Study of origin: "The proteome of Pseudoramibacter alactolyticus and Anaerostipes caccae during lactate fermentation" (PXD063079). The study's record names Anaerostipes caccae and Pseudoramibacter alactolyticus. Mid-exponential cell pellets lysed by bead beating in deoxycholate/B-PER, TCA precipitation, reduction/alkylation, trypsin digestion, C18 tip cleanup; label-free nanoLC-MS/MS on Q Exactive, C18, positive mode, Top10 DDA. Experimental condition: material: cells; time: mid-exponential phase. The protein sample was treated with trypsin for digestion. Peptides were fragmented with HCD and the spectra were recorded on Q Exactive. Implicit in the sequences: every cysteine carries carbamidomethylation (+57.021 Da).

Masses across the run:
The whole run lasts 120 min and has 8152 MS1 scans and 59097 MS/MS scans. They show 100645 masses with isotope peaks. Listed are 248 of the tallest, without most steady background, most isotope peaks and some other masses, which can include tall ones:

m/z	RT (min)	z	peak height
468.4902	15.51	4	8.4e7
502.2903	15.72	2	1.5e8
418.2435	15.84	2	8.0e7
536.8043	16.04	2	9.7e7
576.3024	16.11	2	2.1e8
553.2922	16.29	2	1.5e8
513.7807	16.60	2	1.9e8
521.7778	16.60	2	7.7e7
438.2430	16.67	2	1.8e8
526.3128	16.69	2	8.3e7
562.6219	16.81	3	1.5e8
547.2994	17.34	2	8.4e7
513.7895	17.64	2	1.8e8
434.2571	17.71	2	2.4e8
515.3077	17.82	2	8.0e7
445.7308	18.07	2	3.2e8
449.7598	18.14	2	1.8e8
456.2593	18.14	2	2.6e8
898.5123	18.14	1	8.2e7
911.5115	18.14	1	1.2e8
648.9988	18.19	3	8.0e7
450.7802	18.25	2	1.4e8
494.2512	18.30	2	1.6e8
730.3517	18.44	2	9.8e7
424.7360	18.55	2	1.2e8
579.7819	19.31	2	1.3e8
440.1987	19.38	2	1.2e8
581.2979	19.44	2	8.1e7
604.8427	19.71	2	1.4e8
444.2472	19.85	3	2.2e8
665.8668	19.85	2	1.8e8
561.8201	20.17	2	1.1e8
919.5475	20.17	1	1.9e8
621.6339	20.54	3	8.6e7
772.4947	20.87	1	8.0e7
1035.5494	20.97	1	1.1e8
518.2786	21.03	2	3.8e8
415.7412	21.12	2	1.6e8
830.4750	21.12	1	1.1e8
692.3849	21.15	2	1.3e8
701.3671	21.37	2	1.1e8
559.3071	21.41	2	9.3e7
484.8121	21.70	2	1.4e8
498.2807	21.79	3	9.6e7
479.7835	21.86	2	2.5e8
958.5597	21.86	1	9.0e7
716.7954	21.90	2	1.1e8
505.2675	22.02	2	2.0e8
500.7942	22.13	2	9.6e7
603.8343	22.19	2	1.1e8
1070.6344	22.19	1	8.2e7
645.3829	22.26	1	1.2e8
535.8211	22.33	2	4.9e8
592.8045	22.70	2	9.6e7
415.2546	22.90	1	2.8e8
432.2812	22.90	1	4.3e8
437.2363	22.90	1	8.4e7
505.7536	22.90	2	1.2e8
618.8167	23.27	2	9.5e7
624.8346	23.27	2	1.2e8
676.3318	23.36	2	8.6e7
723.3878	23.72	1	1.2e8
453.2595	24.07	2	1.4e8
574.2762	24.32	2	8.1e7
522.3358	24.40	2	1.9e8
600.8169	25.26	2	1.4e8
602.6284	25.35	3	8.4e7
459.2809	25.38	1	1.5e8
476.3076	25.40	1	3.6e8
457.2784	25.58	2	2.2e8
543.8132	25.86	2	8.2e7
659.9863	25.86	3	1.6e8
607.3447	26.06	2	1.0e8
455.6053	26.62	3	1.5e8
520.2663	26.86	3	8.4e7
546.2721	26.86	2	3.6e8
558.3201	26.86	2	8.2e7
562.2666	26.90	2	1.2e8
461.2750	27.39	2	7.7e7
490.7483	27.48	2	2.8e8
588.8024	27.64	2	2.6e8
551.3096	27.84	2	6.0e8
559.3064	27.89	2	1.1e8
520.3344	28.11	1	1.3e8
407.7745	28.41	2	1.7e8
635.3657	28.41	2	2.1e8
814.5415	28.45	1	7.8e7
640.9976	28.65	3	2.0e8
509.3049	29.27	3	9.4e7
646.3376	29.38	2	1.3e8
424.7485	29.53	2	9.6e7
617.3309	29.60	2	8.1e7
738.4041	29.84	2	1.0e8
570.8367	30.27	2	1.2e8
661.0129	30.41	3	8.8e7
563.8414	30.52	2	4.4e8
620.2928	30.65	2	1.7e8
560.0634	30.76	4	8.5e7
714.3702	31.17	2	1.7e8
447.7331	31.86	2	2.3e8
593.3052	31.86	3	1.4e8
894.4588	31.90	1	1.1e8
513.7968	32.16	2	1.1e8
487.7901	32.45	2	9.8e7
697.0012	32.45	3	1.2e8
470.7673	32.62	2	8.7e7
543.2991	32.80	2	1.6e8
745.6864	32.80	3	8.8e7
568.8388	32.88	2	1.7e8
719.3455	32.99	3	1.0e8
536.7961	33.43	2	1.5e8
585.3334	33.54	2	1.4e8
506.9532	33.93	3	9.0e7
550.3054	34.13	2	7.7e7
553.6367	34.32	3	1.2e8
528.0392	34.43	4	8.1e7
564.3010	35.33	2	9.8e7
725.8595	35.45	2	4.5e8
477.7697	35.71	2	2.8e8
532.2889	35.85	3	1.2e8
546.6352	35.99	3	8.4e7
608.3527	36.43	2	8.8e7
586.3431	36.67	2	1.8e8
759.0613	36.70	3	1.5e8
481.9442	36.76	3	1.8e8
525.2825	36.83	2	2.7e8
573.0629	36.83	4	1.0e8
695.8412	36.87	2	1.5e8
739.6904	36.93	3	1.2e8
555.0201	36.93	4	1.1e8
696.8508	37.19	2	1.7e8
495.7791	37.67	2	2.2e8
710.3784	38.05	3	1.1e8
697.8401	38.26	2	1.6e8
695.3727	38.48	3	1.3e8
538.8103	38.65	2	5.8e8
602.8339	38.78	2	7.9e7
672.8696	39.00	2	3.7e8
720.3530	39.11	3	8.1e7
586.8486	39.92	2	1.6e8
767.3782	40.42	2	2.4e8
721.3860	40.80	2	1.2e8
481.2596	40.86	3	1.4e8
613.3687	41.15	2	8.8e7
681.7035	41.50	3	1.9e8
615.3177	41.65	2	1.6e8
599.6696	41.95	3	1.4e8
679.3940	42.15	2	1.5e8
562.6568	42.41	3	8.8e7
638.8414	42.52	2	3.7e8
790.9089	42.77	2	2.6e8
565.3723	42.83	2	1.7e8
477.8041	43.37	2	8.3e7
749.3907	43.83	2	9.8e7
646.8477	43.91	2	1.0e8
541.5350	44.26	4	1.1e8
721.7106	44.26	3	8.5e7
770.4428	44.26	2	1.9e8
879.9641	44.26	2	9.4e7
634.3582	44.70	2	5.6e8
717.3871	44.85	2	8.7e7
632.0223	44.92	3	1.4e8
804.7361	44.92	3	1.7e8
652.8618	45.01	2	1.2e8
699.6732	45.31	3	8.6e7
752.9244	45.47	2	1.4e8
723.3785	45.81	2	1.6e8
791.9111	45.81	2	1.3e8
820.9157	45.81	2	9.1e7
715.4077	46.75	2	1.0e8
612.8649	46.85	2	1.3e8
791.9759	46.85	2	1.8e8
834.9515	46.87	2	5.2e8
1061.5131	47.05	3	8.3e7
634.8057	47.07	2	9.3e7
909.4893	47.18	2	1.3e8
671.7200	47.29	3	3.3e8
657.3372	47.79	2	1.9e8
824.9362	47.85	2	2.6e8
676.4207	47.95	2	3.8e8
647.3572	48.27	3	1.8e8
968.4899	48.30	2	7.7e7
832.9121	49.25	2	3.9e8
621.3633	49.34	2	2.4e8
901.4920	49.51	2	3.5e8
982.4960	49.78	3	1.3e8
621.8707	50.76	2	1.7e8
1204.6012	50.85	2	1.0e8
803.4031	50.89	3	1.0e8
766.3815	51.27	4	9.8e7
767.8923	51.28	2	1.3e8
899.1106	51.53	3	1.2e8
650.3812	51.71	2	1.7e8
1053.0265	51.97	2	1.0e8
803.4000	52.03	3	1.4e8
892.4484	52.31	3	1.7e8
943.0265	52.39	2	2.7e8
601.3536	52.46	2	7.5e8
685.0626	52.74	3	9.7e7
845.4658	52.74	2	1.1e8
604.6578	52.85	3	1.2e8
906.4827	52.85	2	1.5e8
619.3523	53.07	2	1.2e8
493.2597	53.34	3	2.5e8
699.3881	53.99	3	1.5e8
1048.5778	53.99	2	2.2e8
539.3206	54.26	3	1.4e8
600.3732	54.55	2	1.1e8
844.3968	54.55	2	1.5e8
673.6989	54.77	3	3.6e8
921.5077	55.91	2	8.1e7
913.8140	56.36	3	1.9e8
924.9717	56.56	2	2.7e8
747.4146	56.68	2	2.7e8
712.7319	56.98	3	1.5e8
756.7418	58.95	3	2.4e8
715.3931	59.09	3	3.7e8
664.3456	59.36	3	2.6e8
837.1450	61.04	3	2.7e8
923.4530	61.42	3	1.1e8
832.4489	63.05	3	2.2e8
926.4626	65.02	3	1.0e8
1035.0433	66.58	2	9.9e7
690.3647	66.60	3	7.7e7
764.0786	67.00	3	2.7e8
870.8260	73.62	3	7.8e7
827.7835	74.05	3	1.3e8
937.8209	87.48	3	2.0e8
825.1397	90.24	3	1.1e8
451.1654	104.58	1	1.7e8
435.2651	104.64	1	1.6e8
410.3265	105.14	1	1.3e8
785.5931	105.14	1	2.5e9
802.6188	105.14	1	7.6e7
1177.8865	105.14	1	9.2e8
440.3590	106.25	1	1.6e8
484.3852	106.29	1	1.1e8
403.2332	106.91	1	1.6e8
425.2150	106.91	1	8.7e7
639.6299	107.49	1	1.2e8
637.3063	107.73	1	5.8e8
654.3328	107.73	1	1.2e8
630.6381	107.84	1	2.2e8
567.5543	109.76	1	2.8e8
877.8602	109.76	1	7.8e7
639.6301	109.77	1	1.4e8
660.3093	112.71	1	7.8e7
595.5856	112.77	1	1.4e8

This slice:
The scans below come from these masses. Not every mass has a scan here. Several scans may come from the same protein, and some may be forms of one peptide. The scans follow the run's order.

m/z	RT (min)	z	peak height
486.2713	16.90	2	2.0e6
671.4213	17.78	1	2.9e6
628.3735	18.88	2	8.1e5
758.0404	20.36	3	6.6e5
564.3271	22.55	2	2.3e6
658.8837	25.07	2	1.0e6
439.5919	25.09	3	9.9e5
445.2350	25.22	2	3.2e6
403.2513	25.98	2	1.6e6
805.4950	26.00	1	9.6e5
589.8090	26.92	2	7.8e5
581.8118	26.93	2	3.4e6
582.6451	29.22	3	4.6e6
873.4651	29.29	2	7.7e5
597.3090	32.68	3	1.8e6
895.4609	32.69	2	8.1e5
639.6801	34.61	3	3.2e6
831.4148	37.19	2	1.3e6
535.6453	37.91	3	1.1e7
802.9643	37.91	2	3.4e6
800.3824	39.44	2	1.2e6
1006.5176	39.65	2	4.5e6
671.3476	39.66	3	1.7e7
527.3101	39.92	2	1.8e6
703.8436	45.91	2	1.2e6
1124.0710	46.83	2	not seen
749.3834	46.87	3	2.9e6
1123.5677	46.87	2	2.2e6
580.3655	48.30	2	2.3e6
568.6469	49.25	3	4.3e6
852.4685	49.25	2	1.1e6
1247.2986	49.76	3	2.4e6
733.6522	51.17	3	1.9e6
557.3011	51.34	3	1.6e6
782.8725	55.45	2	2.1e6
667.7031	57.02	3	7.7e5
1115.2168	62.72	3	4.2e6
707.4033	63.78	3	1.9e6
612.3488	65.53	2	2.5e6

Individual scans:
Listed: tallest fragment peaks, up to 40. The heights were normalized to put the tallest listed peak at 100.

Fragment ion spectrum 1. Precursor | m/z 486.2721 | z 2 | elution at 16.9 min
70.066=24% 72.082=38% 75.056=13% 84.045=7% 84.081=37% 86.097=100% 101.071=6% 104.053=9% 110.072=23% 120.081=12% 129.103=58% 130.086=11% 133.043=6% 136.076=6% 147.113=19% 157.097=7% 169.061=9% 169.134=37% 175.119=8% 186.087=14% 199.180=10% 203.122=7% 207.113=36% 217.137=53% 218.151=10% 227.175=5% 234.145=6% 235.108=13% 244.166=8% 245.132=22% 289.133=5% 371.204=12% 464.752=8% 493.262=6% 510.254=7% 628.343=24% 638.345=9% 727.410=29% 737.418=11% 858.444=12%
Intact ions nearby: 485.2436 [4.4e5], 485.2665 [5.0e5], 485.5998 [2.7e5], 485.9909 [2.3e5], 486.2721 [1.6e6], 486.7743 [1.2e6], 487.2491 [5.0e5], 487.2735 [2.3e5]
Call: IMVSVAHSK (prob. 0.99)
From: Glycosyl hydrolase-like 10 domain-containing protein (ANACAC_03512, B0MIQ7, Anaerostipes caccae)
Marked peaks: 72.082 is immonium V, 84.081 is immonium K-NH3, 86.097 is immonium L/I, 104.053 is immonium M, 110.072 is immonium H, 129.103 is y1-H2O, 130.086 is y1-NH3, 147.113 is y1, 217.137 is a2, 234.145 is y2, 245.132 is b2, 371.204 is y3, 628.343 is y6, 727.410 is y7, 858.444 is y8

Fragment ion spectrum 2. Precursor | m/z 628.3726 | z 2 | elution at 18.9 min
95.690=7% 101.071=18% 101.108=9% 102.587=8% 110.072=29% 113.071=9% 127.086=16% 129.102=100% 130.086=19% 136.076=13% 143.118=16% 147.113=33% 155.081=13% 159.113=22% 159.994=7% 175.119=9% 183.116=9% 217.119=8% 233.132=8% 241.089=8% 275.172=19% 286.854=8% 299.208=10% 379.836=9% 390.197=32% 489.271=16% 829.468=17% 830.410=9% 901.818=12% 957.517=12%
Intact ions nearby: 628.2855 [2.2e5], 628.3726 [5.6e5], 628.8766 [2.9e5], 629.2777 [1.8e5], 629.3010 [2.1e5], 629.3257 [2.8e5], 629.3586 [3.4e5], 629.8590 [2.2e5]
Call: KAVQNLIVN(deam)GAK (prob. 0.98)
From: Glycosyl hydrolase-like 10 domain-containing protein (ANACAC_03512, B0MIQ7, Anaerostipes caccae)
Marked peaks: 101.071 is immonium Q, 101.108 is a1, 129.102 is y1-H2O, 130.086 is y1-NH3, 147.113 is y1, 183.116 is b2-NH3, 275.172 is y3, 299.208 is b3, 390.197 is y4, 489.271 is y5, 829.468 is y8

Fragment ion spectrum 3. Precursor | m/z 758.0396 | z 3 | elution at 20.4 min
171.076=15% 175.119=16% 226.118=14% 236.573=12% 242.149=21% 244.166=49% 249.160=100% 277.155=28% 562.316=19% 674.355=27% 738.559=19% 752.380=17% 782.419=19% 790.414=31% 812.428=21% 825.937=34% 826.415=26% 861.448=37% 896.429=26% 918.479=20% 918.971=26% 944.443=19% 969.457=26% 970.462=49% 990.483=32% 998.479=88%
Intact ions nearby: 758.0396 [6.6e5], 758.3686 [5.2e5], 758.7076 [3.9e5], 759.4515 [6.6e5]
Call: YICNAAGVNADKVNEYTNKK (prob. 0.90)
From: FAD dependent oxidoreductase (ANACAC_02731, B0MGL3, Anaerostipes caccae)
Marked peaks: 249.160 is a2, 277.155 is b2, 562.316 is y9^2, 752.380 is precursor-NH3^3, 782.419 is y6, 790.414 is y14^2, 825.937 is y15^2, 861.448 is y16^2, 918.479 is y17^2, 998.479 is y18^2

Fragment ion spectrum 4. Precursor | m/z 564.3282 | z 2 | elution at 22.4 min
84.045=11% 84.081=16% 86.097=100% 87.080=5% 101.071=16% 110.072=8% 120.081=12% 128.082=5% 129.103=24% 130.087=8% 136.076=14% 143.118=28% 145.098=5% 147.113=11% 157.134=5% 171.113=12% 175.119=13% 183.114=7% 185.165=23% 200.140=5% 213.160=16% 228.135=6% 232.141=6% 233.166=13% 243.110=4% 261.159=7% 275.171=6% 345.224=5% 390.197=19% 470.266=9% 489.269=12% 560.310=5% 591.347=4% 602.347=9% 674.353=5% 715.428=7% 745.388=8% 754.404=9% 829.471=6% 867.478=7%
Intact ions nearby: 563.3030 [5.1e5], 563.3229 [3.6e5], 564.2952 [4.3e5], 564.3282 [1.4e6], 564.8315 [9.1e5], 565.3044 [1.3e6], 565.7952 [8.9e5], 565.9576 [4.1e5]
Against scan 2, the neutral mass is about 128.09 Da lighter. Shared peaks include scan 2's y1, y3, y4, y5 and y8. Moved by the same mass: scan 2's b3 to 171.113 (b2 here).
Call: AVQNLIVN(deam)GAK (prob. 0.99)
From: Glycosyl hydrolase-like 10 domain-containing protein (ANACAC_03512, B0MIQ7, Anaerostipes caccae)
Marked peaks: 84.045 is immonium Q-NH3, 84.081 is immonium K-NH3, 86.097 is immonium L/I, 101.071 is immonium Q, 129.103 is y1-H2O, 130.087 is y1-NH3, 143.118 is a2, 147.113 is y1, 171.113 is b2, 185.165 is int. IV-CO, 200.140 is y2-H2O, 213.160 is int. IV, 228.135 is int. VQ, 243.110 is int. QN, 275.171 is y3, 390.197 is y4, 489.269 is y5, 602.347 is y6, 715.428 is y7, 829.471 is y8

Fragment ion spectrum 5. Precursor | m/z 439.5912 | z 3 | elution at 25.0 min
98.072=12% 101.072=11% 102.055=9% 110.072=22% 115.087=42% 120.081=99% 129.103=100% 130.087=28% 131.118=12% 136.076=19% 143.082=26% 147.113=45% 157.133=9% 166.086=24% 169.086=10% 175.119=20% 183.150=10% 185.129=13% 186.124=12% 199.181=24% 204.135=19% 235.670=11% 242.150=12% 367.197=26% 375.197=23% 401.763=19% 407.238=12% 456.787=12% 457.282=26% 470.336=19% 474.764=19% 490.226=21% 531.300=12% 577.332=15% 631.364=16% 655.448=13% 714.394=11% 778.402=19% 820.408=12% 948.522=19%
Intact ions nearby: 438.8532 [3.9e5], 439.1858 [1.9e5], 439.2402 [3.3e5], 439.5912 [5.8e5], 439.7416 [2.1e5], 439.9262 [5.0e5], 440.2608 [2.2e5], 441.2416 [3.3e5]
Call: AALIKENPLYGK (prob. 0.99)
From: FAD dependent oxidoreductase (ANACAC_02731, B0MGL3, Anaerostipes caccae)
Marked peaks: 102.055 is immonium E, 115.087 is a2, 129.103 is y1-H2O, 130.087 is y1-NH3, 136.076 is immonium Y, 143.082 is b2, 147.113 is y1, 186.124 is y2-H2O, 204.135 is y2, 367.197 is y3, 474.764 is y8^2, 531.300 is y9^2, 577.332 is y5, 820.408 is y7, 948.522 is y8

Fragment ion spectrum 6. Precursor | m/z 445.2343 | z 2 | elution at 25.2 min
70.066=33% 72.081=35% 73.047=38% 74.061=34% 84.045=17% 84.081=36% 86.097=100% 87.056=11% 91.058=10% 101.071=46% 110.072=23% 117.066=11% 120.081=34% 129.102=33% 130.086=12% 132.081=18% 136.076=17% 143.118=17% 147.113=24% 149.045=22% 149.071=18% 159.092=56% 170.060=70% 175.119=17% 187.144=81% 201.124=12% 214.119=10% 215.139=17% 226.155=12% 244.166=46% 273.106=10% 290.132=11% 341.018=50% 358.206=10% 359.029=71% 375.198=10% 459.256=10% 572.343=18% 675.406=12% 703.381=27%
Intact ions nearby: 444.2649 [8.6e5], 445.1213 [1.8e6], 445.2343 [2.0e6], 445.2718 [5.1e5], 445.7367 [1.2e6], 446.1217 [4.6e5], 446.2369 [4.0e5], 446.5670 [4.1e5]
Call: WMLTNPK (prob. 0.99)
From: Uracil-DNA glycosylase (ung, B0MIJ6, Anaerostipes caccae)
Marked peaks: 70.066 is immonium P, 74.061 is immonium T, 84.081 is immonium K-NH3, 86.097 is immonium L/I, 87.056 is immonium N, 129.102 is y1-H2O, 130.086 is y1-NH3, 147.113 is y1, 159.092 is immonium W, 226.155 is y2-H2O, 244.166 is y2, 290.132 is a2, 358.206 is y3, 459.256 is y4, 572.343 is y5, 703.381 is y6

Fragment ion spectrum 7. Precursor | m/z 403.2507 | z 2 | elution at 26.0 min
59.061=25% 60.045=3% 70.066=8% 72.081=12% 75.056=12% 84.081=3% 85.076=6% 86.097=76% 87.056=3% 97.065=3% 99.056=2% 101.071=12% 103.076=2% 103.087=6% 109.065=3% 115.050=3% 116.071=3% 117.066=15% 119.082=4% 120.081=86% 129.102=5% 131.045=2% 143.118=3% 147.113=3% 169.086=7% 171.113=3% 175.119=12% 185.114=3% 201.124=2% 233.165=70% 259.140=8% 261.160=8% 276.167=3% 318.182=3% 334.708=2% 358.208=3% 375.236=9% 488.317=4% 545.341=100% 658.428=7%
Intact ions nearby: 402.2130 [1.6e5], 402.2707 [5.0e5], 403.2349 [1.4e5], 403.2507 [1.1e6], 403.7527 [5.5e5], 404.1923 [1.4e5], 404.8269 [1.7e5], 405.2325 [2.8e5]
Call: FIGIVTR (prob. 0.99)
From: CBS domain protein (ANACAC_02777, B0MGQ8, Anaerostipes caccae)
Marked peaks: 72.081 is immonium V, 86.097 is immonium L/I, 120.081 is immonium F, 143.118 is int. IG-CO, 171.113 is int. IG, 175.119 is y1, 201.124 is int. VT, 233.165 is a2, 259.140 is y2-NH3, 261.160 is b2, 276.167 is y2, 318.182 is b3, 358.208 is y3-NH3, 375.236 is y3, 488.317 is y4, 545.341 is y5, 658.428 is y6

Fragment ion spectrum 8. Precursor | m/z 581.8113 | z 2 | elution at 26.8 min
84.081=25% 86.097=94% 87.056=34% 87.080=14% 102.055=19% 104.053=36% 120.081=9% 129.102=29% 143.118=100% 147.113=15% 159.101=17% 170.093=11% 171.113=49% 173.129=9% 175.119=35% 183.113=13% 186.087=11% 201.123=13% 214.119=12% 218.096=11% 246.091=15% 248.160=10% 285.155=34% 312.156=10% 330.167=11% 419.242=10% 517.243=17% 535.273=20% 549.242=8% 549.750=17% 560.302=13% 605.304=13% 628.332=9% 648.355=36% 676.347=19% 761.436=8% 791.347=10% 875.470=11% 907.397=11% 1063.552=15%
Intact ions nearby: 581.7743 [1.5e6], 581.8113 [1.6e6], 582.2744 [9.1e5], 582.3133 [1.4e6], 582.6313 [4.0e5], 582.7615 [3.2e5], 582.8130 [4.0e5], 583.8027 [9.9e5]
Call: VGMNIITGETK (prob. 0.99)
From: FAD dependent oxidoreductase (ANACAC_02731, B0MGL3, Anaerostipes caccae)
Marked peaks: 84.081 is immonium K-NH3, 86.097 is immonium L/I, 87.056 is immonium N, 102.055 is immonium E, 104.053 is immonium M, 129.102 is a2, 147.113 is y1, 248.160 is y2, 535.273 is y5, 648.355 is y6, 761.436 is y7, 875.470 is y8, 1063.552 is y10

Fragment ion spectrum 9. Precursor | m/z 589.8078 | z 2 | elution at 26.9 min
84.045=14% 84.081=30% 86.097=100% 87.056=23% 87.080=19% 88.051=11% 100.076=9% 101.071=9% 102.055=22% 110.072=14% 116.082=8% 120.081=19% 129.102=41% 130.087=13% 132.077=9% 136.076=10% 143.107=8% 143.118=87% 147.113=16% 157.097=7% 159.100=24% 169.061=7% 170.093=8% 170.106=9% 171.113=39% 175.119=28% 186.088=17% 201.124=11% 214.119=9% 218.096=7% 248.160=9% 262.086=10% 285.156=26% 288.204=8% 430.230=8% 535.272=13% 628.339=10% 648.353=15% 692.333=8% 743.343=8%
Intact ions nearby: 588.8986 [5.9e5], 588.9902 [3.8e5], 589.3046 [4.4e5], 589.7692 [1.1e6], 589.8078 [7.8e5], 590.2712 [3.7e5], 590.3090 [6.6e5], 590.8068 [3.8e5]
Compared with scan 8, the neutral mass is about 15.99 Da heavier. Recurring here: that scan's y1, y2, y5 and y6.
Call: VGM(ox)NIITGETK (prob. 0.99)
From: FAD dependent oxidoreductase (ANACAC_02731, B0MGL3, Anaerostipes caccae)
Marked peaks: 84.045 is immonium E-H2O, 84.081 is immonium K-NH3, 86.097 is immonium L/I, 87.056 is immonium N, 102.055 is immonium E, 129.102 is a2, 130.087 is y1-NH3, 147.113 is y1, 157.097 is b2, 248.160 is y2, 535.272 is y5, 648.353 is y6

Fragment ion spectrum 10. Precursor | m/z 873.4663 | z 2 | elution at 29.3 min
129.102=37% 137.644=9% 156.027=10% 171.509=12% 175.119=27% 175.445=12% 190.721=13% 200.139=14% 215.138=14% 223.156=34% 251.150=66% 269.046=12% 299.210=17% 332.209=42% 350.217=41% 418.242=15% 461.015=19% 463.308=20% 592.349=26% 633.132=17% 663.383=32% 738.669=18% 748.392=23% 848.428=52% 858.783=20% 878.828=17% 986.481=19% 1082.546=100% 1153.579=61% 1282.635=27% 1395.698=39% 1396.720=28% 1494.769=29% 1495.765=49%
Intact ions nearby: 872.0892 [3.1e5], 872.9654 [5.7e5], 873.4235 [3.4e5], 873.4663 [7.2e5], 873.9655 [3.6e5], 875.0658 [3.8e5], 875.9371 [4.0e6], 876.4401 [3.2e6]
Call: HLVLEAPHPSPFSASR with an M+1 precursor (prob. 0.90)
From: Uracil-DNA glycosylase (ung, B0MIJ6, Anaerostipes caccae)
Marked peaks: 175.119 is y1, 223.156 is a2, 251.150 is b2, 332.209 is b3-H2O, 350.217 is b3, 463.308 is b4, 592.349 is b5, 663.383 is b6, 848.428 is y8, 1082.546 is y10, 1153.579 is y11, 1282.635 is y12, 1395.698 is y13, 1494.769 is y14, 1495.765 is y14 M+1

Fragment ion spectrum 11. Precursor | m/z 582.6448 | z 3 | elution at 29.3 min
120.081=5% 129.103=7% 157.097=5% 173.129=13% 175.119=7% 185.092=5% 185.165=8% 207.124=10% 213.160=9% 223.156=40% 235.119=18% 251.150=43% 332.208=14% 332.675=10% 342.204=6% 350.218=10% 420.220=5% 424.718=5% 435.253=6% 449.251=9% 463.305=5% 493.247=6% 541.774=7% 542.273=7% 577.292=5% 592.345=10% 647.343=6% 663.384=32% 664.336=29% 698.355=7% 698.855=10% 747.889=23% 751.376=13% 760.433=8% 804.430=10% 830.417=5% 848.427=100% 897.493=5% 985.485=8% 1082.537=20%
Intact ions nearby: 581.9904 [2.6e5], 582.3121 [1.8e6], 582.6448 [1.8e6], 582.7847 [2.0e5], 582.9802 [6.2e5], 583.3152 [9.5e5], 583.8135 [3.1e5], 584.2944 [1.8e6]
Call: HLVLEAPHPSPFSASR with an M+1 precursor (prob. 0.99)
From: Uracil-DNA glycosylase (ung, B0MIJ6, Anaerostipes caccae)
Marked peaks: 120.081 is immonium F, 157.097 is int. PS-CO, 175.119 is y1, 185.092 is int. PS, 185.165 is int. LV-CO, 207.124 is int. PH-CO, 213.160 is int. LV, 223.156 is a2, 235.119 is int. PH, 251.150 is b2, 332.208 is b3-H2O, 332.675 is y6^2, 342.204 is int. VLE, 350.218 is b3, 420.220 is y4, 424.718 is y8^2, 449.251 is b8^2, 463.305 is b4, 493.247 is y9^2, 541.774 is y10^2, 542.273 is y10^2 M+1, 577.292 is y11^2, 592.345 is b5, 663.384 is b6, 664.336 is y6, 698.355 is y13^2, 698.855 is y13^2 M+1, 747.889 is y14^2, 751.376 is y7, 760.433 is b7, 804.430 is y15^2, 830.417 is y8-H2O, 848.427 is y8, 897.493 is b8, 985.485 is y9, 1082.537 is y10

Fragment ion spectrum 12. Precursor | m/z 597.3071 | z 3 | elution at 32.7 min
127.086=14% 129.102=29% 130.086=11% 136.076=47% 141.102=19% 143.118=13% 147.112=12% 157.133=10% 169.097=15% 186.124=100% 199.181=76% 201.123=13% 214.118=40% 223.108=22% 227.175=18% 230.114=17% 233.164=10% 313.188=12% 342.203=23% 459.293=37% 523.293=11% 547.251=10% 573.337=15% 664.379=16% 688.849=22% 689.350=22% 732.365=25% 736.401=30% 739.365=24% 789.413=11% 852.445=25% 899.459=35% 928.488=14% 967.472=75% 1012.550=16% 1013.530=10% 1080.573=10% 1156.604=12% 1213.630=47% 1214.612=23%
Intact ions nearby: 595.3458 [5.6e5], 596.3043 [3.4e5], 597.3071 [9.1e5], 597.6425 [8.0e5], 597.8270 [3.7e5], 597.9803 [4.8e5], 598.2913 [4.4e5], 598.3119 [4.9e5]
Call: NVLSYGGSLYYNPSKK (prob. 0.90)
From: Glycosyl hydrolase-like 10 domain-containing protein (ANACAC_03512, B0MIQ7, Anaerostipes caccae)
Marked peaks: 129.102 is y1-H2O, 130.086 is y1-NH3, 136.076 is immonium Y, 147.112 is y1, 186.124 is a2, 201.123 is int. LS, 214.118 is b2, 313.188 is int. PSK, 459.293 is y4, 573.337 is y5, 688.849 is y12^2, 689.350 is y12^2 M+1, 732.365 is y13^2, 736.401 is y6, 899.459 is y7, 1012.550 is y8, 1156.604 is y10, 1213.630 is y11

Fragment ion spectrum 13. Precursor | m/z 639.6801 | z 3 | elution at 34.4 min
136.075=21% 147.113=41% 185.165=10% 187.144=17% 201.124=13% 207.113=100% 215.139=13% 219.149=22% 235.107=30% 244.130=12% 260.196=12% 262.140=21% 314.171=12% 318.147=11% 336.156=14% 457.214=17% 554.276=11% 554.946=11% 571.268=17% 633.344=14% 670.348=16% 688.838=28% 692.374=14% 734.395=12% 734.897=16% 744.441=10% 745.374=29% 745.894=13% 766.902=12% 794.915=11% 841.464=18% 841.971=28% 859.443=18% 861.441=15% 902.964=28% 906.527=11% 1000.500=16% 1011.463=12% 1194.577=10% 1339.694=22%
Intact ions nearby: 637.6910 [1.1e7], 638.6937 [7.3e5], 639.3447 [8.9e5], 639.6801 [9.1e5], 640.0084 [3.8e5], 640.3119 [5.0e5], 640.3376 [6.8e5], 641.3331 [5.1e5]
Call: SFTIKPNKGEYYLLDK with an M+1 precursor (prob. 0.90)
From: FAD dependent oxidoreductase (ANACAC_02731, B0MGL3, Anaerostipes caccae)
Marked peaks: 136.075 is immonium Y, 147.113 is y1, 187.144 is int. TI-CO, 207.113 is a2, 215.139 is int. TI, 235.107 is b2, 244.130 is y2-H2O, 262.140 is y2, 318.147 is b3-H2O, 336.156 is b3, 633.344 is precursor-H2O^3, 670.348 is y11^2, 734.395 is y12^2, 734.897 is y12^2 M+1, 841.464 is y14^2, 841.971 is y14^2 M+1, 1000.500 is y8, 1339.694 is y11

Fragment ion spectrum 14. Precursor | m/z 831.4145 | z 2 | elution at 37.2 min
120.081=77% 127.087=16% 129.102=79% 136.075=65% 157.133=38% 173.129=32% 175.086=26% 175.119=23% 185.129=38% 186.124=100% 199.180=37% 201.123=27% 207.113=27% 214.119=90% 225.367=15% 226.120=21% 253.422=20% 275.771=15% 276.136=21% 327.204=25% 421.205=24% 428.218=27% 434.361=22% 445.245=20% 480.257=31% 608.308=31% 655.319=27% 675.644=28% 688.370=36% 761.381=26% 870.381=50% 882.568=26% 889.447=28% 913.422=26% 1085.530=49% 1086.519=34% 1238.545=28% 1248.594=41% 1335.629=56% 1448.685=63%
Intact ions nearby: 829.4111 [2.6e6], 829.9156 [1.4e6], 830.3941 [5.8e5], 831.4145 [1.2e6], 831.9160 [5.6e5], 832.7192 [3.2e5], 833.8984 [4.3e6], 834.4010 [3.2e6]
Relative to scan 12, the neutral mass is about 128.09 Da lighter. The peaks in common include scan 12's b2. Shifted by that mass: scan 12's y5 to 445.245 (y4 here), y6 to 608.308 (y5 here), y11 to 1085.530 (y10 here).
Call: NVLSYGGSLYYNPSK (prob. 0.90)
From: Glycosyl hydrolase-like 10 domain-containing protein (ANACAC_03512, B0MIQ7, Anaerostipes caccae)
Marked peaks: 129.102 is y1-H2O, 136.075 is immonium Y, 186.124 is a2, 214.119 is b2, 327.204 is b3, 428.218 is y4-NH3, 445.245 is y4, 608.308 is y5, 1085.530 is y10, 1248.594 is y11, 1335.629 is y12

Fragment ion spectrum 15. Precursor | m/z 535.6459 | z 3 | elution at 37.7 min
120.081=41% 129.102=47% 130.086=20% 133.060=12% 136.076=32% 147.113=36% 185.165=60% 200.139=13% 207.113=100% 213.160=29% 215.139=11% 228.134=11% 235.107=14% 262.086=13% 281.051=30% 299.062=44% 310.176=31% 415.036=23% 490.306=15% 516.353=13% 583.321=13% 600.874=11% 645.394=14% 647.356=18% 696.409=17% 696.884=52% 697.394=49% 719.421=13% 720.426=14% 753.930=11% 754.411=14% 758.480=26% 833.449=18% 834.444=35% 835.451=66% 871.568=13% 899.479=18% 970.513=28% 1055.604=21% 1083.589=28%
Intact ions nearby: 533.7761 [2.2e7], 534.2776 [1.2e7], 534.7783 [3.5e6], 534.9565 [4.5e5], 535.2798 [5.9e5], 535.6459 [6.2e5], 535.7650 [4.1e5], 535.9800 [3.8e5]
Call: VIVQVRPFGDAIYK (prob. 0.90)
From: Glycosyl hydrolase-like 10 domain-containing protein (ANACAC_03512, B0MIQ7, Anaerostipes caccae)
Marked peaks: 120.081 is immonium F, 129.102 is y1-H2O, 130.086 is y1-NH3, 136.076 is immonium Y, 147.113 is y1, 185.165 is a2, 213.160 is b2, 310.176 is y2, 583.321 is y10^2, 647.356 is y11^2, 696.884 is y12^2

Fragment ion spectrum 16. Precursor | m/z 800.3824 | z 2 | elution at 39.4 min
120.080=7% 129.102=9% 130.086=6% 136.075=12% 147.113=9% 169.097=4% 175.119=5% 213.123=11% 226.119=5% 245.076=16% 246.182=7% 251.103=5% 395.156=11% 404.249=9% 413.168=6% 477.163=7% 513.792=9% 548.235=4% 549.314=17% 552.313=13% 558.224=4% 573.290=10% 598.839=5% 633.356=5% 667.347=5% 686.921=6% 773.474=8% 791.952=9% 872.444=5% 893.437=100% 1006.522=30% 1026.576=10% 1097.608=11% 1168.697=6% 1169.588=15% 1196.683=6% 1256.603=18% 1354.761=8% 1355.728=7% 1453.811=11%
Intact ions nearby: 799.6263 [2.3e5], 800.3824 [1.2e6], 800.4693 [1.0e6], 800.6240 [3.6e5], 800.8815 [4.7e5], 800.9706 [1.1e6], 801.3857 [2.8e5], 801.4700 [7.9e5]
Call: EDVSYLPEDYTLR (prob. 0.99)
From: CBS domain protein (ANACAC_02777, B0MGQ8, Anaerostipes caccae)
Marked peaks: 136.075 is immonium Y, 175.119 is y1, 245.076 is b2, 251.103 is int. SY, 413.168 is b4-H2O, 552.313 is y4, 667.347 is y5, 893.437 is y7, 1006.522 is y8, 1169.588 is y9, 1256.603 is y10
Further peaks fit a co-eluting peptide: RIMLSSLPGAAVSAVK, charge 2, m/z 800.47; its peaks: 147.113 is y1, 246.182 is y2, 404.249 is y4, 1026.576 is b10, 1097.608 is b11, 1196.683 is b12, 1453.811 is b15

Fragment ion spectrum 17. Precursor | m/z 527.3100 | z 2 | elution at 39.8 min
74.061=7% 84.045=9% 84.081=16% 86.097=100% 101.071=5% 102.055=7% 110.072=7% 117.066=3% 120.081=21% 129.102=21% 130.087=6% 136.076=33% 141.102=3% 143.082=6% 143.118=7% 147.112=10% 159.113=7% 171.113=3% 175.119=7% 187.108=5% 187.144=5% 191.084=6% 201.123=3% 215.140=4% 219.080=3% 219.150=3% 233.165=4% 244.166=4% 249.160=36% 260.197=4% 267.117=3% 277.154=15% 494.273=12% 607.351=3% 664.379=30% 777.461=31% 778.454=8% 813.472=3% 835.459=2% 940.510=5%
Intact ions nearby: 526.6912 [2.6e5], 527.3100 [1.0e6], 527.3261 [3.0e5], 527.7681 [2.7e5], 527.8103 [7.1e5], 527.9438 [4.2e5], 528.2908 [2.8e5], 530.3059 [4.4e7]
Call: LYIGIGVYR (prob. 0.99)
From: Glycosyl hydrolase-like 10 domain-containing protein (ANACAC_03512, B0MIQ7, Anaerostipes caccae)
Marked peaks: 86.097 is immonium L/I, 136.076 is immonium Y, 143.118 is int. IG-CO, 171.113 is int. IG, 175.119 is y1, 249.160 is a2, 277.154 is b2, 494.273 is y4, 607.351 is y5, 664.379 is y6, 777.461 is y7, 940.510 is y8

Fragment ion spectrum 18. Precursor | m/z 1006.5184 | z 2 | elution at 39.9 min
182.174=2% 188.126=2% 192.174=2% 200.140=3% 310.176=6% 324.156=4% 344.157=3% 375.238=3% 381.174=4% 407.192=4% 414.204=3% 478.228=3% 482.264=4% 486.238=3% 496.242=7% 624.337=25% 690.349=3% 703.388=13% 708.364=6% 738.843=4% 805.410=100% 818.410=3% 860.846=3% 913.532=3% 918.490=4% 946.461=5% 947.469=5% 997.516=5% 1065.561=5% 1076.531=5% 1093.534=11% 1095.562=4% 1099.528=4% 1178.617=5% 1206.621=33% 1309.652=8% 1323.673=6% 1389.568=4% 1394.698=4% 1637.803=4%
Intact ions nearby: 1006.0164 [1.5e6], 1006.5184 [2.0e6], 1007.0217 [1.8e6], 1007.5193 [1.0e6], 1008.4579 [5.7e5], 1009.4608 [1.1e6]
Call: KFVNEAEQFIPPETAKY with an M+1 precursor (prob. 0.90)
From: 4Fe-4S binding domain protein (ANACAC_03651, B0MJ46, Anaerostipes caccae)
Marked peaks: 200.140 is int. AK, 310.176 is y2, 324.156 is int. PPE, 375.238 is b3, 482.264 is y4, 496.242 is int. PPETA, 624.337 is int. PPETAK, 690.349 is y6-H2O, 708.364 is y6, 805.410 is y7, 818.410 is b7, 918.490 is y8, 946.461 is b8, 947.469 is b8 M+1, 997.516 is precursor-NH3^2, 1065.561 is y9, 1093.534 is b9, 1178.617 is a10, 1206.621 is b10

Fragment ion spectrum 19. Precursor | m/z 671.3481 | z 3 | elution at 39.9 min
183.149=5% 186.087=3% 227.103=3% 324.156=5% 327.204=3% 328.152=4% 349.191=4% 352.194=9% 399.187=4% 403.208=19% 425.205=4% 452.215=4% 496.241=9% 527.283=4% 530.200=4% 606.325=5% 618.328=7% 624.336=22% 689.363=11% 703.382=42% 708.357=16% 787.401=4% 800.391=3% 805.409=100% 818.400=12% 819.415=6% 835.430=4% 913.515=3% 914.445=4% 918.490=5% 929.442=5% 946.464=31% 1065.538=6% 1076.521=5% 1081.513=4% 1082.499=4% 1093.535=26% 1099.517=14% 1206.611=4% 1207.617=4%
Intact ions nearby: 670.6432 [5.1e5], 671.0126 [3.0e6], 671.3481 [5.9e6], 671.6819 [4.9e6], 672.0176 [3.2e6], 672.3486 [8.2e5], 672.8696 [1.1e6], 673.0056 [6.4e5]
Call: ANSAIIHGGYDPIPGSLMAK (prob. 0.90)
From: FAD dependent oxidoreductase (ANACAC_02731, B0MGL3, Anaerostipes caccae)
Marked peaks: 186.087 is b2, 349.191 is y3, 352.194 is y7^2, 606.325 is y6, 703.382 is y7, 913.515 is y9, 1081.513 is b11-H2O, 1082.499 is b11-NH3, 1099.517 is b11
Further peaks fit a co-eluting peptide: KFVNEAEQFIPPETAKY, charge 3, m/z 671.01; its peaks: 618.328 is b5, 689.363 is b6, 708.357 is y6, 805.409 is y7, 818.400 is b7, 918.490 is y8, 946.464 is b8, 1093.535 is b9, 1206.611 is b10

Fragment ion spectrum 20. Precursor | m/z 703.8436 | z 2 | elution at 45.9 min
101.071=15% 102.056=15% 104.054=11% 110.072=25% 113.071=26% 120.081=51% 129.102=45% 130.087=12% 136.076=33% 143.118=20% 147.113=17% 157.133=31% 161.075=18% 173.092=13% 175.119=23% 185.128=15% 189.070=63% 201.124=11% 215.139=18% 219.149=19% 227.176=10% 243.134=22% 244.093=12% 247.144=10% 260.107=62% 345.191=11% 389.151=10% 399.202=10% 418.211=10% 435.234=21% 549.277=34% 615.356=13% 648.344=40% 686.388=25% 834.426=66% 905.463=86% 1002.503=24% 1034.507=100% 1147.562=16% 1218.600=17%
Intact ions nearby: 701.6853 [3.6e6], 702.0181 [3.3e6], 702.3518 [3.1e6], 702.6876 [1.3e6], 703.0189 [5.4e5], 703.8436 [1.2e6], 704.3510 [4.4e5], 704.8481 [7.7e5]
Call: GMAIEAWVNPYR (prob. 0.90)
From: Glycosyl hydrolase-like 10 domain-containing protein (ANACAC_03512, B0MIQ7, Anaerostipes caccae)
Marked peaks: 102.056 is immonium E, 104.054 is immonium M, 136.076 is immonium Y, 157.133 is int. AI-CO, 161.075 is a2, 175.119 is y1, 185.128 is int. AI, 189.070 is b2, 215.139 is int. IE-CO, 243.134 is int. IE, 260.107 is b3, 418.211 is y3-NH3, 435.234 is y3, 549.277 is y4, 648.344 is y5, 834.426 is y6, 905.463 is y7, 1034.507 is y8

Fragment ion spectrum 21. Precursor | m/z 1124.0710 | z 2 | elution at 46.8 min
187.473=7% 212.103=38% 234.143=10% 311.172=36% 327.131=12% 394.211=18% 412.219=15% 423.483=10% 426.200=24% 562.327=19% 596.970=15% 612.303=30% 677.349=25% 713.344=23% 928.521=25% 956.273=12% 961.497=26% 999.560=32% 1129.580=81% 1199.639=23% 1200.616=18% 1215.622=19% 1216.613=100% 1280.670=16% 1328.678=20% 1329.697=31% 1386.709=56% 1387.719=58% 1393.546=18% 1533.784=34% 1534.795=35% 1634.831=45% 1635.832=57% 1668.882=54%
Call: SVDPNVTFGISPAGNIDNLTSK with an M+1 precursor (prob. 0.90)
From: Glycosyl hydrolase-like 10 domain-containing protein (ANACAC_03512, B0MIQ7, Anaerostipes caccae)
Marked peaks: 212.103 is int. PN, 234.143 is y2, 311.172 is int. PNV, 327.131 is int. DPN, 412.219 is int. PNVT, 426.200 is int. VDPN, 562.327 is y5, 612.303 is b6, 677.349 is y6, 713.344 is b7, 961.497 is y9, 1129.580 is y11, 1216.613 is y12, 1329.697 is y13, 1386.709 is y14, 1387.719 is y14 M+1, 1533.784 is y15, 1534.795 is y15 M+1, 1634.831 is y16, 1635.832 is y16 M+1

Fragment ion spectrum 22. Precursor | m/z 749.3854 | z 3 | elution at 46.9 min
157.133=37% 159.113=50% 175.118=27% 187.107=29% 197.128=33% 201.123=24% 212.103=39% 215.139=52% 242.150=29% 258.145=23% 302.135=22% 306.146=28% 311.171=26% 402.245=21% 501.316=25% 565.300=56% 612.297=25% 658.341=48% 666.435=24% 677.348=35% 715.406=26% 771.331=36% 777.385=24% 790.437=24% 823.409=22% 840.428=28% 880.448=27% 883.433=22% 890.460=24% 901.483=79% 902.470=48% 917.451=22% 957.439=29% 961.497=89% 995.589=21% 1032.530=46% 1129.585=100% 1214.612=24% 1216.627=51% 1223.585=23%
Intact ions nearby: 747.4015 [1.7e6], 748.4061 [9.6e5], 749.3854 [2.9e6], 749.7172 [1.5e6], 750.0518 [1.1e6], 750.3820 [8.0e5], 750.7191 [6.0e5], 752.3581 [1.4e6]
Call: SVDPNVTFGISPAGNIDNLTSK (prob. 0.90)
From: Glycosyl hydrolase-like 10 domain-containing protein (ANACAC_03512, B0MIQ7, Anaerostipes caccae)
Marked peaks: 159.113 is a2, 187.107 is b2, 197.128 is int. LT-H2O, 201.123 is int. VT, 212.103 is int. PN, 215.139 is int. LT, 258.145 is int. GIS, 302.135 is b3, 306.146 is int. TFG, 311.171 is int. PNV, 565.300 is y11^2, 612.297 is b6, 677.348 is y6, 790.437 is y7, 917.451 is b9, 961.497 is y9, 1032.530 is y10, 1129.585 is y11, 1214.612 is b12, 1216.627 is y12

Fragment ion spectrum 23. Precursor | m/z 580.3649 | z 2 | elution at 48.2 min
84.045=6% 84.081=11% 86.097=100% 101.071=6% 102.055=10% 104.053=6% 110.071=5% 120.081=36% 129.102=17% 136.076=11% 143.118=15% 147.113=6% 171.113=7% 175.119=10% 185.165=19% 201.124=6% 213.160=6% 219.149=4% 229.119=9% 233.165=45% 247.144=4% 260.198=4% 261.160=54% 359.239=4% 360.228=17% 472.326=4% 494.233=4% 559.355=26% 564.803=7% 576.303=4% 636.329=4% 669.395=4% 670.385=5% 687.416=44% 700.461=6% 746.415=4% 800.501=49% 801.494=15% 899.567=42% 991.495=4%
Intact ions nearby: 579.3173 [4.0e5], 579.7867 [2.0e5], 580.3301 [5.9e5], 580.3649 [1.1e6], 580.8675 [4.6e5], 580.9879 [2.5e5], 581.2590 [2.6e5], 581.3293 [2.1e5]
Call: LFVIQSIAIR (prob. 0.99)
From: Cytidylate kinase (ANACAC_00989, B0MBG8, Anaerostipes caccae)
Marked peaks: 84.045 is immonium Q-NH3, 86.097 is immonium L/I, 101.071 is immonium Q, 120.081 is immonium F, 175.119 is y1, 185.165 is int. VI-CO, 201.124 is int. SI, 213.160 is int. VI, 219.149 is int. FV-CO, 233.165 is a2, 247.144 is int. FV, 261.160 is b2, 359.239 is y3, 360.228 is b3, 472.326 is y4, 559.355 is y5, 669.395 is y6-H2O, 670.385 is b6-H2O, 687.416 is y6, 800.501 is y7, 801.494 is b7, 899.567 is y8

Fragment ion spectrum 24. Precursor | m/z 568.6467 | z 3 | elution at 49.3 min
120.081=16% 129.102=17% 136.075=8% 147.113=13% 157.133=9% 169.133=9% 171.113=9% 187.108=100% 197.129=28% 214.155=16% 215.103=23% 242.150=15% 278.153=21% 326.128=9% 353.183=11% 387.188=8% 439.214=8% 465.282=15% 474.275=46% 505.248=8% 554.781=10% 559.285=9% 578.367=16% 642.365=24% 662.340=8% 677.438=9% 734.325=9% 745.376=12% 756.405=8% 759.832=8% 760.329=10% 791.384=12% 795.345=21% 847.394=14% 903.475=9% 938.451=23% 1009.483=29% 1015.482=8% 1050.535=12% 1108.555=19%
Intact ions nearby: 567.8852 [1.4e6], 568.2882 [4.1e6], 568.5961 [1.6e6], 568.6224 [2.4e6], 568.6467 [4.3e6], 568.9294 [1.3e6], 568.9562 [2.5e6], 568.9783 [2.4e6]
Call: QIGALIVAFEEKEEK (prob. 0.99)
From: FAD dependent oxidoreductase (ANACAC_02731, B0MGL3, Anaerostipes caccae)
Marked peaks: 120.081 is immonium F, 129.102 is y1-H2O, 147.113 is y1, 214.155 is a2, 242.150 is b2, 353.183 is b4-NH3, 387.188 is y3-H2O, 465.282 is b5-H2O, 505.248 is y8^2, 554.781 is y9^2, 578.367 is b6-H2O, 662.340 is y5, 677.438 is b7-H2O, 791.384 is y6, 938.451 is y7, 1009.483 is y8, 1108.555 is y9

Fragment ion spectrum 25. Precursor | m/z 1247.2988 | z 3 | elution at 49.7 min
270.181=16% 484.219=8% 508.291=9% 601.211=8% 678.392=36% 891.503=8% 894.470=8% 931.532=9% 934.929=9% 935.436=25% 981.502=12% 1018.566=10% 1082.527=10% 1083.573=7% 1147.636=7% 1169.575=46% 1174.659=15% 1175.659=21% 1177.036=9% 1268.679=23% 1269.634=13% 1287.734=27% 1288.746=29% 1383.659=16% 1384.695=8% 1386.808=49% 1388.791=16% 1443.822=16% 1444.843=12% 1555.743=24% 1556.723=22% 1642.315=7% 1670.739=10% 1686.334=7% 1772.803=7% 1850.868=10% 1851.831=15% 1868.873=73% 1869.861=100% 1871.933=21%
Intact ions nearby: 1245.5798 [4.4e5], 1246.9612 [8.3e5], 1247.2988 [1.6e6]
Call: GVLVSPTVHGNLIVGPNSQPTDGDDVSTSTDGLSFVR with an M+2 precursor (prob. 0.80); alternatively GVLVSPTVHGNLIVGPN(deam)SQPTDGDDVSTSTDGLSFVR with an M+1 precursor (prob. 0.10)
From: FAD dependent oxidoreductase (ANACAC_02731, B0MGL3, Anaerostipes caccae)
Marked peaks (best match): 270.181 is b3, 508.291 is y4, 601.211 is int. PTDGDD, 678.392 is y6, 894.470 is y8, 934.929 is y18^2, 935.436 is y18^2 M+1, 981.502 is y9, 1082.527 is y10, 1083.573 is b22-NH3^2, 1169.575 is y11, 1174.659 is b12, 1175.659 is b12 M+1, 1287.734 is b13, 1288.746 is b13 M+1, 1383.659 is y13, 1386.808 is b14, 1443.822 is b15, 1555.743 is y15, 1670.739 is y16, 1850.868 is y18-H2O, 1851.831 is y18-NH3, 1868.873 is y18, 1869.861 is y18 M+1

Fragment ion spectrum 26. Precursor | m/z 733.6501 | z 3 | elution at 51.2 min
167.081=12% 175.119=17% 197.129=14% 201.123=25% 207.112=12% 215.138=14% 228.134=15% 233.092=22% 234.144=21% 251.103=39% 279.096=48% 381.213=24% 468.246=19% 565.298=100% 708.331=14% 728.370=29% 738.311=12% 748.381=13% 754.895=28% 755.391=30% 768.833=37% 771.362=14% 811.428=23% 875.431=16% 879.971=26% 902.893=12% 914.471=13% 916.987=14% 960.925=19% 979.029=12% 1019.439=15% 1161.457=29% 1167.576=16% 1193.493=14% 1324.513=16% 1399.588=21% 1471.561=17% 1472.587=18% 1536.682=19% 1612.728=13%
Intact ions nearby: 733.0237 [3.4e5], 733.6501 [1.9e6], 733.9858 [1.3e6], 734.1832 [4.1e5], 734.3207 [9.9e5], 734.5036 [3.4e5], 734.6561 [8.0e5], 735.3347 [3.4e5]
Call: YDVDGIHMDDYFYPSFSK (prob. 0.99)
From: Glycosyl hydrolase-like 10 domain-containing protein (ANACAC_03512, B0MIQ7, Anaerostipes caccae)
Marked peaks: 234.144 is y2, 251.103 is a2, 279.096 is b2, 381.213 is y3, 468.246 is y4, 565.298 is y5, 728.370 is y6, 768.833 is y12^2, 875.431 is y7, 902.893 is y15-NH3^2, 960.925 is y16^2, 1161.457 is b10, 1324.513 is b11, 1399.588 is y11, 1471.561 is b12

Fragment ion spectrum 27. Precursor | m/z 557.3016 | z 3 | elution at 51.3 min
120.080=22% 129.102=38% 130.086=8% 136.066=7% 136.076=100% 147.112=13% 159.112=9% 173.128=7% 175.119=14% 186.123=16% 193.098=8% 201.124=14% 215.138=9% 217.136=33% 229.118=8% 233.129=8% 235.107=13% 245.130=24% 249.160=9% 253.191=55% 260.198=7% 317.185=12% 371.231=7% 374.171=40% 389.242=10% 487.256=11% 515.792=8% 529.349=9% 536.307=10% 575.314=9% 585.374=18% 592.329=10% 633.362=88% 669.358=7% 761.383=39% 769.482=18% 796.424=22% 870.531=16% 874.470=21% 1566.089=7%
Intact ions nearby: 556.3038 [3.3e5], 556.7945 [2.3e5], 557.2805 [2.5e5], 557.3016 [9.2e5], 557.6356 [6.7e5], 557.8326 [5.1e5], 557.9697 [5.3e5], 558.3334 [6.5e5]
Call: GKIEFADIYPFELK (prob. 0.99)
From: Uncharacterized protein (ANACAC_02884, B0MHC2, Anaerostipes caccae)
Marked peaks: 120.080 is immonium F, 129.102 is y1-H2O, 130.086 is y1-NH3, 136.076 is immonium Y, 147.112 is y1, 186.123 is b2, 201.124 is int. DI-CO, 217.136 is int. PF-CO, 229.118 is int. DI, 245.130 is int. PF, 260.198 is y2, 317.185 is y5^2, 371.231 is y3-H2O, 374.171 is int. PFE, 389.242 is y3, 487.256 is int. PFEL, 536.307 is y4, 575.314 is b5, 633.362 is y5, 761.383 is b7, 796.424 is y6, 874.470 is b8

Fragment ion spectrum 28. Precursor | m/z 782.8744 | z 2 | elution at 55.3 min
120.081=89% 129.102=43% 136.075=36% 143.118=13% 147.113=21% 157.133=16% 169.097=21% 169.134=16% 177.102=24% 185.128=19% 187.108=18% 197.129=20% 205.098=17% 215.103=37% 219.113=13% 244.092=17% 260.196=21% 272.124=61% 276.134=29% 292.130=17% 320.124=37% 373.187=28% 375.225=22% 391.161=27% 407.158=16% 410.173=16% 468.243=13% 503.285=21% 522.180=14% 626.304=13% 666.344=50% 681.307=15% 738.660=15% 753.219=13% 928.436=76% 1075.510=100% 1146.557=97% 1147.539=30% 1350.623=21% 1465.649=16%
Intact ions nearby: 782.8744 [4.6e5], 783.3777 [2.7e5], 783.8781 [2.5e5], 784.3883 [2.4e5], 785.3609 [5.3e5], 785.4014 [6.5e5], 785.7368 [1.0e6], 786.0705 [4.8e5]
Call: VDGFAFFDYQDLK (prob. 0.99)
From: Glycosyl hydrolase-like 10 domain-containing protein (ANACAC_03512, B0MIQ7, Anaerostipes caccae)
Marked peaks: 120.081 is immonium F, 129.102 is y1-H2O, 136.075 is immonium Y, 147.113 is y1, 177.102 is int. GF-CO, 187.108 is a2, 205.098 is int. GF, 215.103 is b2, 219.113 is int. FA, 244.092 is int. QD, 260.196 is y2, 272.124 is b3, 276.134 is int. GFA, 292.130 is int. YQ, 320.124 is int. DGF, 375.225 is y3, 391.161 is int. DGFA, 407.158 is int. DYQ, 410.173 is int. FFD, 503.285 is y4, 522.180 is int. DYQD, 666.344 is y5, 928.436 is y7, 1075.510 is y8, 1146.557 is y9, 1350.623 is y11, 1465.649 is y12

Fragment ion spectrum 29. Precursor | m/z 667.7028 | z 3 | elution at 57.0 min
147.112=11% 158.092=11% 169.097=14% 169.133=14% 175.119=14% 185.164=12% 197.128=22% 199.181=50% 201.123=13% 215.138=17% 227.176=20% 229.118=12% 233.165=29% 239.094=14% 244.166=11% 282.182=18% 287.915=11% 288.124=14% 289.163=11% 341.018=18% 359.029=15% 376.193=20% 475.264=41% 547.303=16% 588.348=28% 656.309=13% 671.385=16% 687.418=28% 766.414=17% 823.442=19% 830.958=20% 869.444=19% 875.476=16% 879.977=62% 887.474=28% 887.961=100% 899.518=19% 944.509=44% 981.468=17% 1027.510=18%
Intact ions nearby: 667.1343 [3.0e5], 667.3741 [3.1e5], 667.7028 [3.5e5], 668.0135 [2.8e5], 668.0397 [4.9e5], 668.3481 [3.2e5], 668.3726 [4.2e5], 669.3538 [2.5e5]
Call: ILNEQDRPIVYLLW(ox)GR (prob. 0.70)
From: Uracil-DNA glycosylase (ung, B0MIJ6, Anaerostipes caccae), if the peptide is right
Marked peaks: 158.092 is y1-NH3, 175.119 is y1, 199.181 is a2, 227.176 is b2, 547.303 is y4, 766.414 is y12^2, 823.442 is y6, 830.958 is y13^2, 869.444 is b7, 887.961 is y14^2, 944.509 is y15^2

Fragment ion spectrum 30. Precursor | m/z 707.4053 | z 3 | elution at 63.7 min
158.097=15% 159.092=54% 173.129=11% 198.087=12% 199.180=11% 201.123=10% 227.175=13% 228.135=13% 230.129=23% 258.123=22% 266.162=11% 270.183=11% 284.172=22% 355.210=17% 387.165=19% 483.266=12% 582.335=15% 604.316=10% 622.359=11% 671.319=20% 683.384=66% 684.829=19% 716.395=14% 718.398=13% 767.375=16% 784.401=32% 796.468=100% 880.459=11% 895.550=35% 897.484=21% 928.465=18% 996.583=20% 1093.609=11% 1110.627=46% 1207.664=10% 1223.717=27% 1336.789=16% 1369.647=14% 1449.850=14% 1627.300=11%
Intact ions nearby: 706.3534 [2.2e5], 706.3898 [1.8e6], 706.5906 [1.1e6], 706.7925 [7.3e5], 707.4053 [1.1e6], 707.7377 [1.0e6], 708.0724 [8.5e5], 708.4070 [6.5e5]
Call: WAEQGVLLLNTVLTVQAHK (prob. 0.99)
From: Uracil-DNA glycosylase (ung, B0MIJ6, Anaerostipes caccae)
Marked peaks: 159.092 is immonium W, 173.129 is int. TV-CO, 199.180 is int. LL-CO, 201.123 is int. TV, 227.175 is int. LL, 228.135 is int. LN, 230.129 is a2, 258.123 is b2, 266.162 is y2-H2O, 270.183 is int. GVL, 284.172 is y2, 355.210 is y3, 387.165 is b3, 483.266 is y4, 582.335 is y5, 671.319 is b6, 683.384 is y6, 767.375 is b7-NH3, 784.401 is b7, 796.468 is y7, 880.459 is b8-NH3, 895.550 is y8, 897.484 is b8, 996.583 is y9, 1093.609 is y10-NH3, 1110.627 is y10, 1207.664 is b11-H2O, 1223.717 is y11, 1336.789 is y12

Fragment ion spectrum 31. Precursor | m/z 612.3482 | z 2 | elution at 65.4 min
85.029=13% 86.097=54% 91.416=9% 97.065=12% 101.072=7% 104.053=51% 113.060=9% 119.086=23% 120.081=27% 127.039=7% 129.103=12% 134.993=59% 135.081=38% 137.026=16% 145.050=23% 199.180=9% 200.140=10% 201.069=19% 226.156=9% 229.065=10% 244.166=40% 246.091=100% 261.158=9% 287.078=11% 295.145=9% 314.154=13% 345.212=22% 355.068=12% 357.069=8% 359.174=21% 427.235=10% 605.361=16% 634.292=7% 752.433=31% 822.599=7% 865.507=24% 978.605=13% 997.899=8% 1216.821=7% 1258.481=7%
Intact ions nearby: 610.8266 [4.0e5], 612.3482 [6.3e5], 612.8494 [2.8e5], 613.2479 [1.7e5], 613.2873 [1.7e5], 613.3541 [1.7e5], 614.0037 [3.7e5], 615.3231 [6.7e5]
Call: MNILFFLTPK (prob. 0.99)
From: CBS domain protein (ANACAC_02777, B0MGQ8, Anaerostipes caccae)
Marked peaks: 86.097 is immonium L/I, 104.053 is immonium M, 120.081 is immonium F, 129.103 is y1-H2O, 226.156 is y2-H2O, 229.065 is b2-NH3, 244.166 is y2, 246.091 is b2, 261.158 is int. LF, 295.145 is int. FF, 345.212 is y3, 359.174 is b3, 605.361 is y5, 752.433 is y6, 865.507 is y7, 978.605 is y8

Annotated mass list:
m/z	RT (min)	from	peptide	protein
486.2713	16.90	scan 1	IMVSVAHSK	Glycosyl hydrolase-like 10 domain-containing protein (B0MIQ7)
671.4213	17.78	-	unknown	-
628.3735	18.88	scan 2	KAVQNLIVN(deam)GAK	Glycosyl hydrolase-like 10 domain-containing protein (B0MIQ7)
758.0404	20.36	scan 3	YICNAAGVNADKVNEYTNKK	FAD dependent oxidoreductase (B0MGL3)
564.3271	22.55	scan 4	AVQNLIVN(deam)GAK	Glycosyl hydrolase-like 10 domain-containing protein (B0MIQ7)
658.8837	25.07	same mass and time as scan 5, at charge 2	AALIKENPLYGK	FAD dependent oxidoreductase (B0MGL3)
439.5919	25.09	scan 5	AALIKENPLYGK	FAD dependent oxidoreductase (B0MGL3)
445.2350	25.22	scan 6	WMLTNPK	ung
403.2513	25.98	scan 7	FIGIVTR	CBS domain protein (B0MGQ8)
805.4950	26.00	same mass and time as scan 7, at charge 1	FIGIVTR	CBS domain protein (B0MGQ8)
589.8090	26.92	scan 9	VGM(ox)NIITGETK	FAD dependent oxidoreductase (B0MGL3)
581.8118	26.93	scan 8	VGMNIITGETK	FAD dependent oxidoreductase (B0MGL3)
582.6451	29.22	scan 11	HLVLEAPHPSPFSASR with an M+1 precursor	ung
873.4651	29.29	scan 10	HLVLEAPHPSPFSASR with an M+1 precursor	ung
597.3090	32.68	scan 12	NVLSYGGSLYYNPSKK	Glycosyl hydrolase-like 10 domain-containing protein (B0MIQ7)
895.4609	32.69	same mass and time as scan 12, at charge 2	NVLSYGGSLYYNPSKK	Glycosyl hydrolase-like 10 domain-containing protein (B0MIQ7)
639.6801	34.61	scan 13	SFTIKPNKGEYYLLDK with an M+1 precursor	FAD dependent oxidoreductase (B0MGL3)
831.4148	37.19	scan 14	NVLSYGGSLYYNPSK	Glycosyl hydrolase-like 10 domain-containing protein (B0MIQ7)
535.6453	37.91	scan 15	VIVQVRPFGDAIYK	Glycosyl hydrolase-like 10 domain-containing protein (B0MIQ7)
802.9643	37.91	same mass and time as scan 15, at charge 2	VIVQVRPFGDAIYK	Glycosyl hydrolase-like 10 domain-containing protein (B0MIQ7)
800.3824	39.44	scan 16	EDVSYLPEDYTLR	CBS domain protein (B0MGQ8)
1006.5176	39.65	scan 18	KFVNEAEQFIPPETAKY with an M+1 precursor	4Fe-4S binding domain protein (B0MJ46)
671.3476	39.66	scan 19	ANSAIIHGGYDPIPGSLMAK	FAD dependent oxidoreductase (B0MGL3)
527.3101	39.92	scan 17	LYIGIGVYR	Glycosyl hydrolase-like 10 domain-containing protein (B0MIQ7)
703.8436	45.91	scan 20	GMAIEAWVNPYR	Glycosyl hydrolase-like 10 domain-containing protein (B0MIQ7)
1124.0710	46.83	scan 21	SVDPNVTFGISPAGNIDNLTSK with an M+1 precursor	Glycosyl hydrolase-like 10 domain-containing protein (B0MIQ7)
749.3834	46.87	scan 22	SVDPNVTFGISPAGNIDNLTSK	Glycosyl hydrolase-like 10 domain-containing protein (B0MIQ7)
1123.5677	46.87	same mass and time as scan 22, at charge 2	SVDPNVTFGISPAGNIDNLTSK	Glycosyl hydrolase-like 10 domain-containing protein (B0MIQ7)
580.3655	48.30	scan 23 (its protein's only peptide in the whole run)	LFVIQSIAIR	Cytidylate kinase (B0MBG8) (rests on one peptide)
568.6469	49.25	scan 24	QIGALIVAFEEKEEK	FAD dependent oxidoreductase (B0MGL3)
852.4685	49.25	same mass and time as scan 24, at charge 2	QIGALIVAFEEKEEK	FAD dependent oxidoreductase (B0MGL3)
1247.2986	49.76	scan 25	GVLVSPTVHGNLIVGPNSQPTDGDDVSTSTDGLSFVR with an M+2 precursor (uncertain)	FAD dependent oxidoreductase (B0MGL3)
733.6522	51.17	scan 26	YDVDGIHMDDYFYPSFSK	Glycosyl hydrolase-like 10 domain-containing protein (B0MIQ7)
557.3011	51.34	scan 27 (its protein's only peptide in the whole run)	GKIEFADIYPFELK	Uncharacterized protein (B0MHC2) (rests on one peptide)
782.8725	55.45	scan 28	VDGFAFFDYQDLK	Glycosyl hydrolase-like 10 domain-containing protein (B0MIQ7)
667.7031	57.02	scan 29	ILNEQDRPIVYLLW(ox)GR (uncertain)	ung, if the peptide is right
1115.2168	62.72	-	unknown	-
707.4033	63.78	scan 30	WAEQGVLLLNTVLTVQAHK	ung
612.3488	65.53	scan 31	MNILFFLTPK	CBS domain protein (B0MGQ8)

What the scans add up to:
- Scans 1, 2, 4, 12, 14, 15, 17, 20, 21, 22, 26 and 28: 11 peptides of Glycosyl hydrolase-like 10 domain-containing protein (ANACAC_03512, B0MIQ7, Anaerostipes caccae). These scans cover residues 108-121, 146-166, 195-221, 227-244, 289-310, 363-371 and 405-417 of its 433 residues.
- Scans 3, 5, 8, 9, 13, 19, 24 and 25: 7 peptides of FAD dependent oxidoreductase (ANACAC_02731, B0MGL3, Anaerostipes caccae). These scans cover residues 43-62, 84-98, 195-230, 250-286, 384-395 and 464-474 of its 479 residues.
- Scans 6, 10, 11 and 30: 3 peptides of Uracil-DNA glycosylase (ung, B0MIJ6, Anaerostipes caccae). These scans cover residues 113-131 and 172-194 of its 224 residues. Scan 29 may belong here too.
- Scans 7, 16 and 31: 3 peptides of CBS domain protein (ANACAC_02777, B0MGQ8, Anaerostipes caccae). These scans cover residues 1-23 and 115-121 of its 145 residues.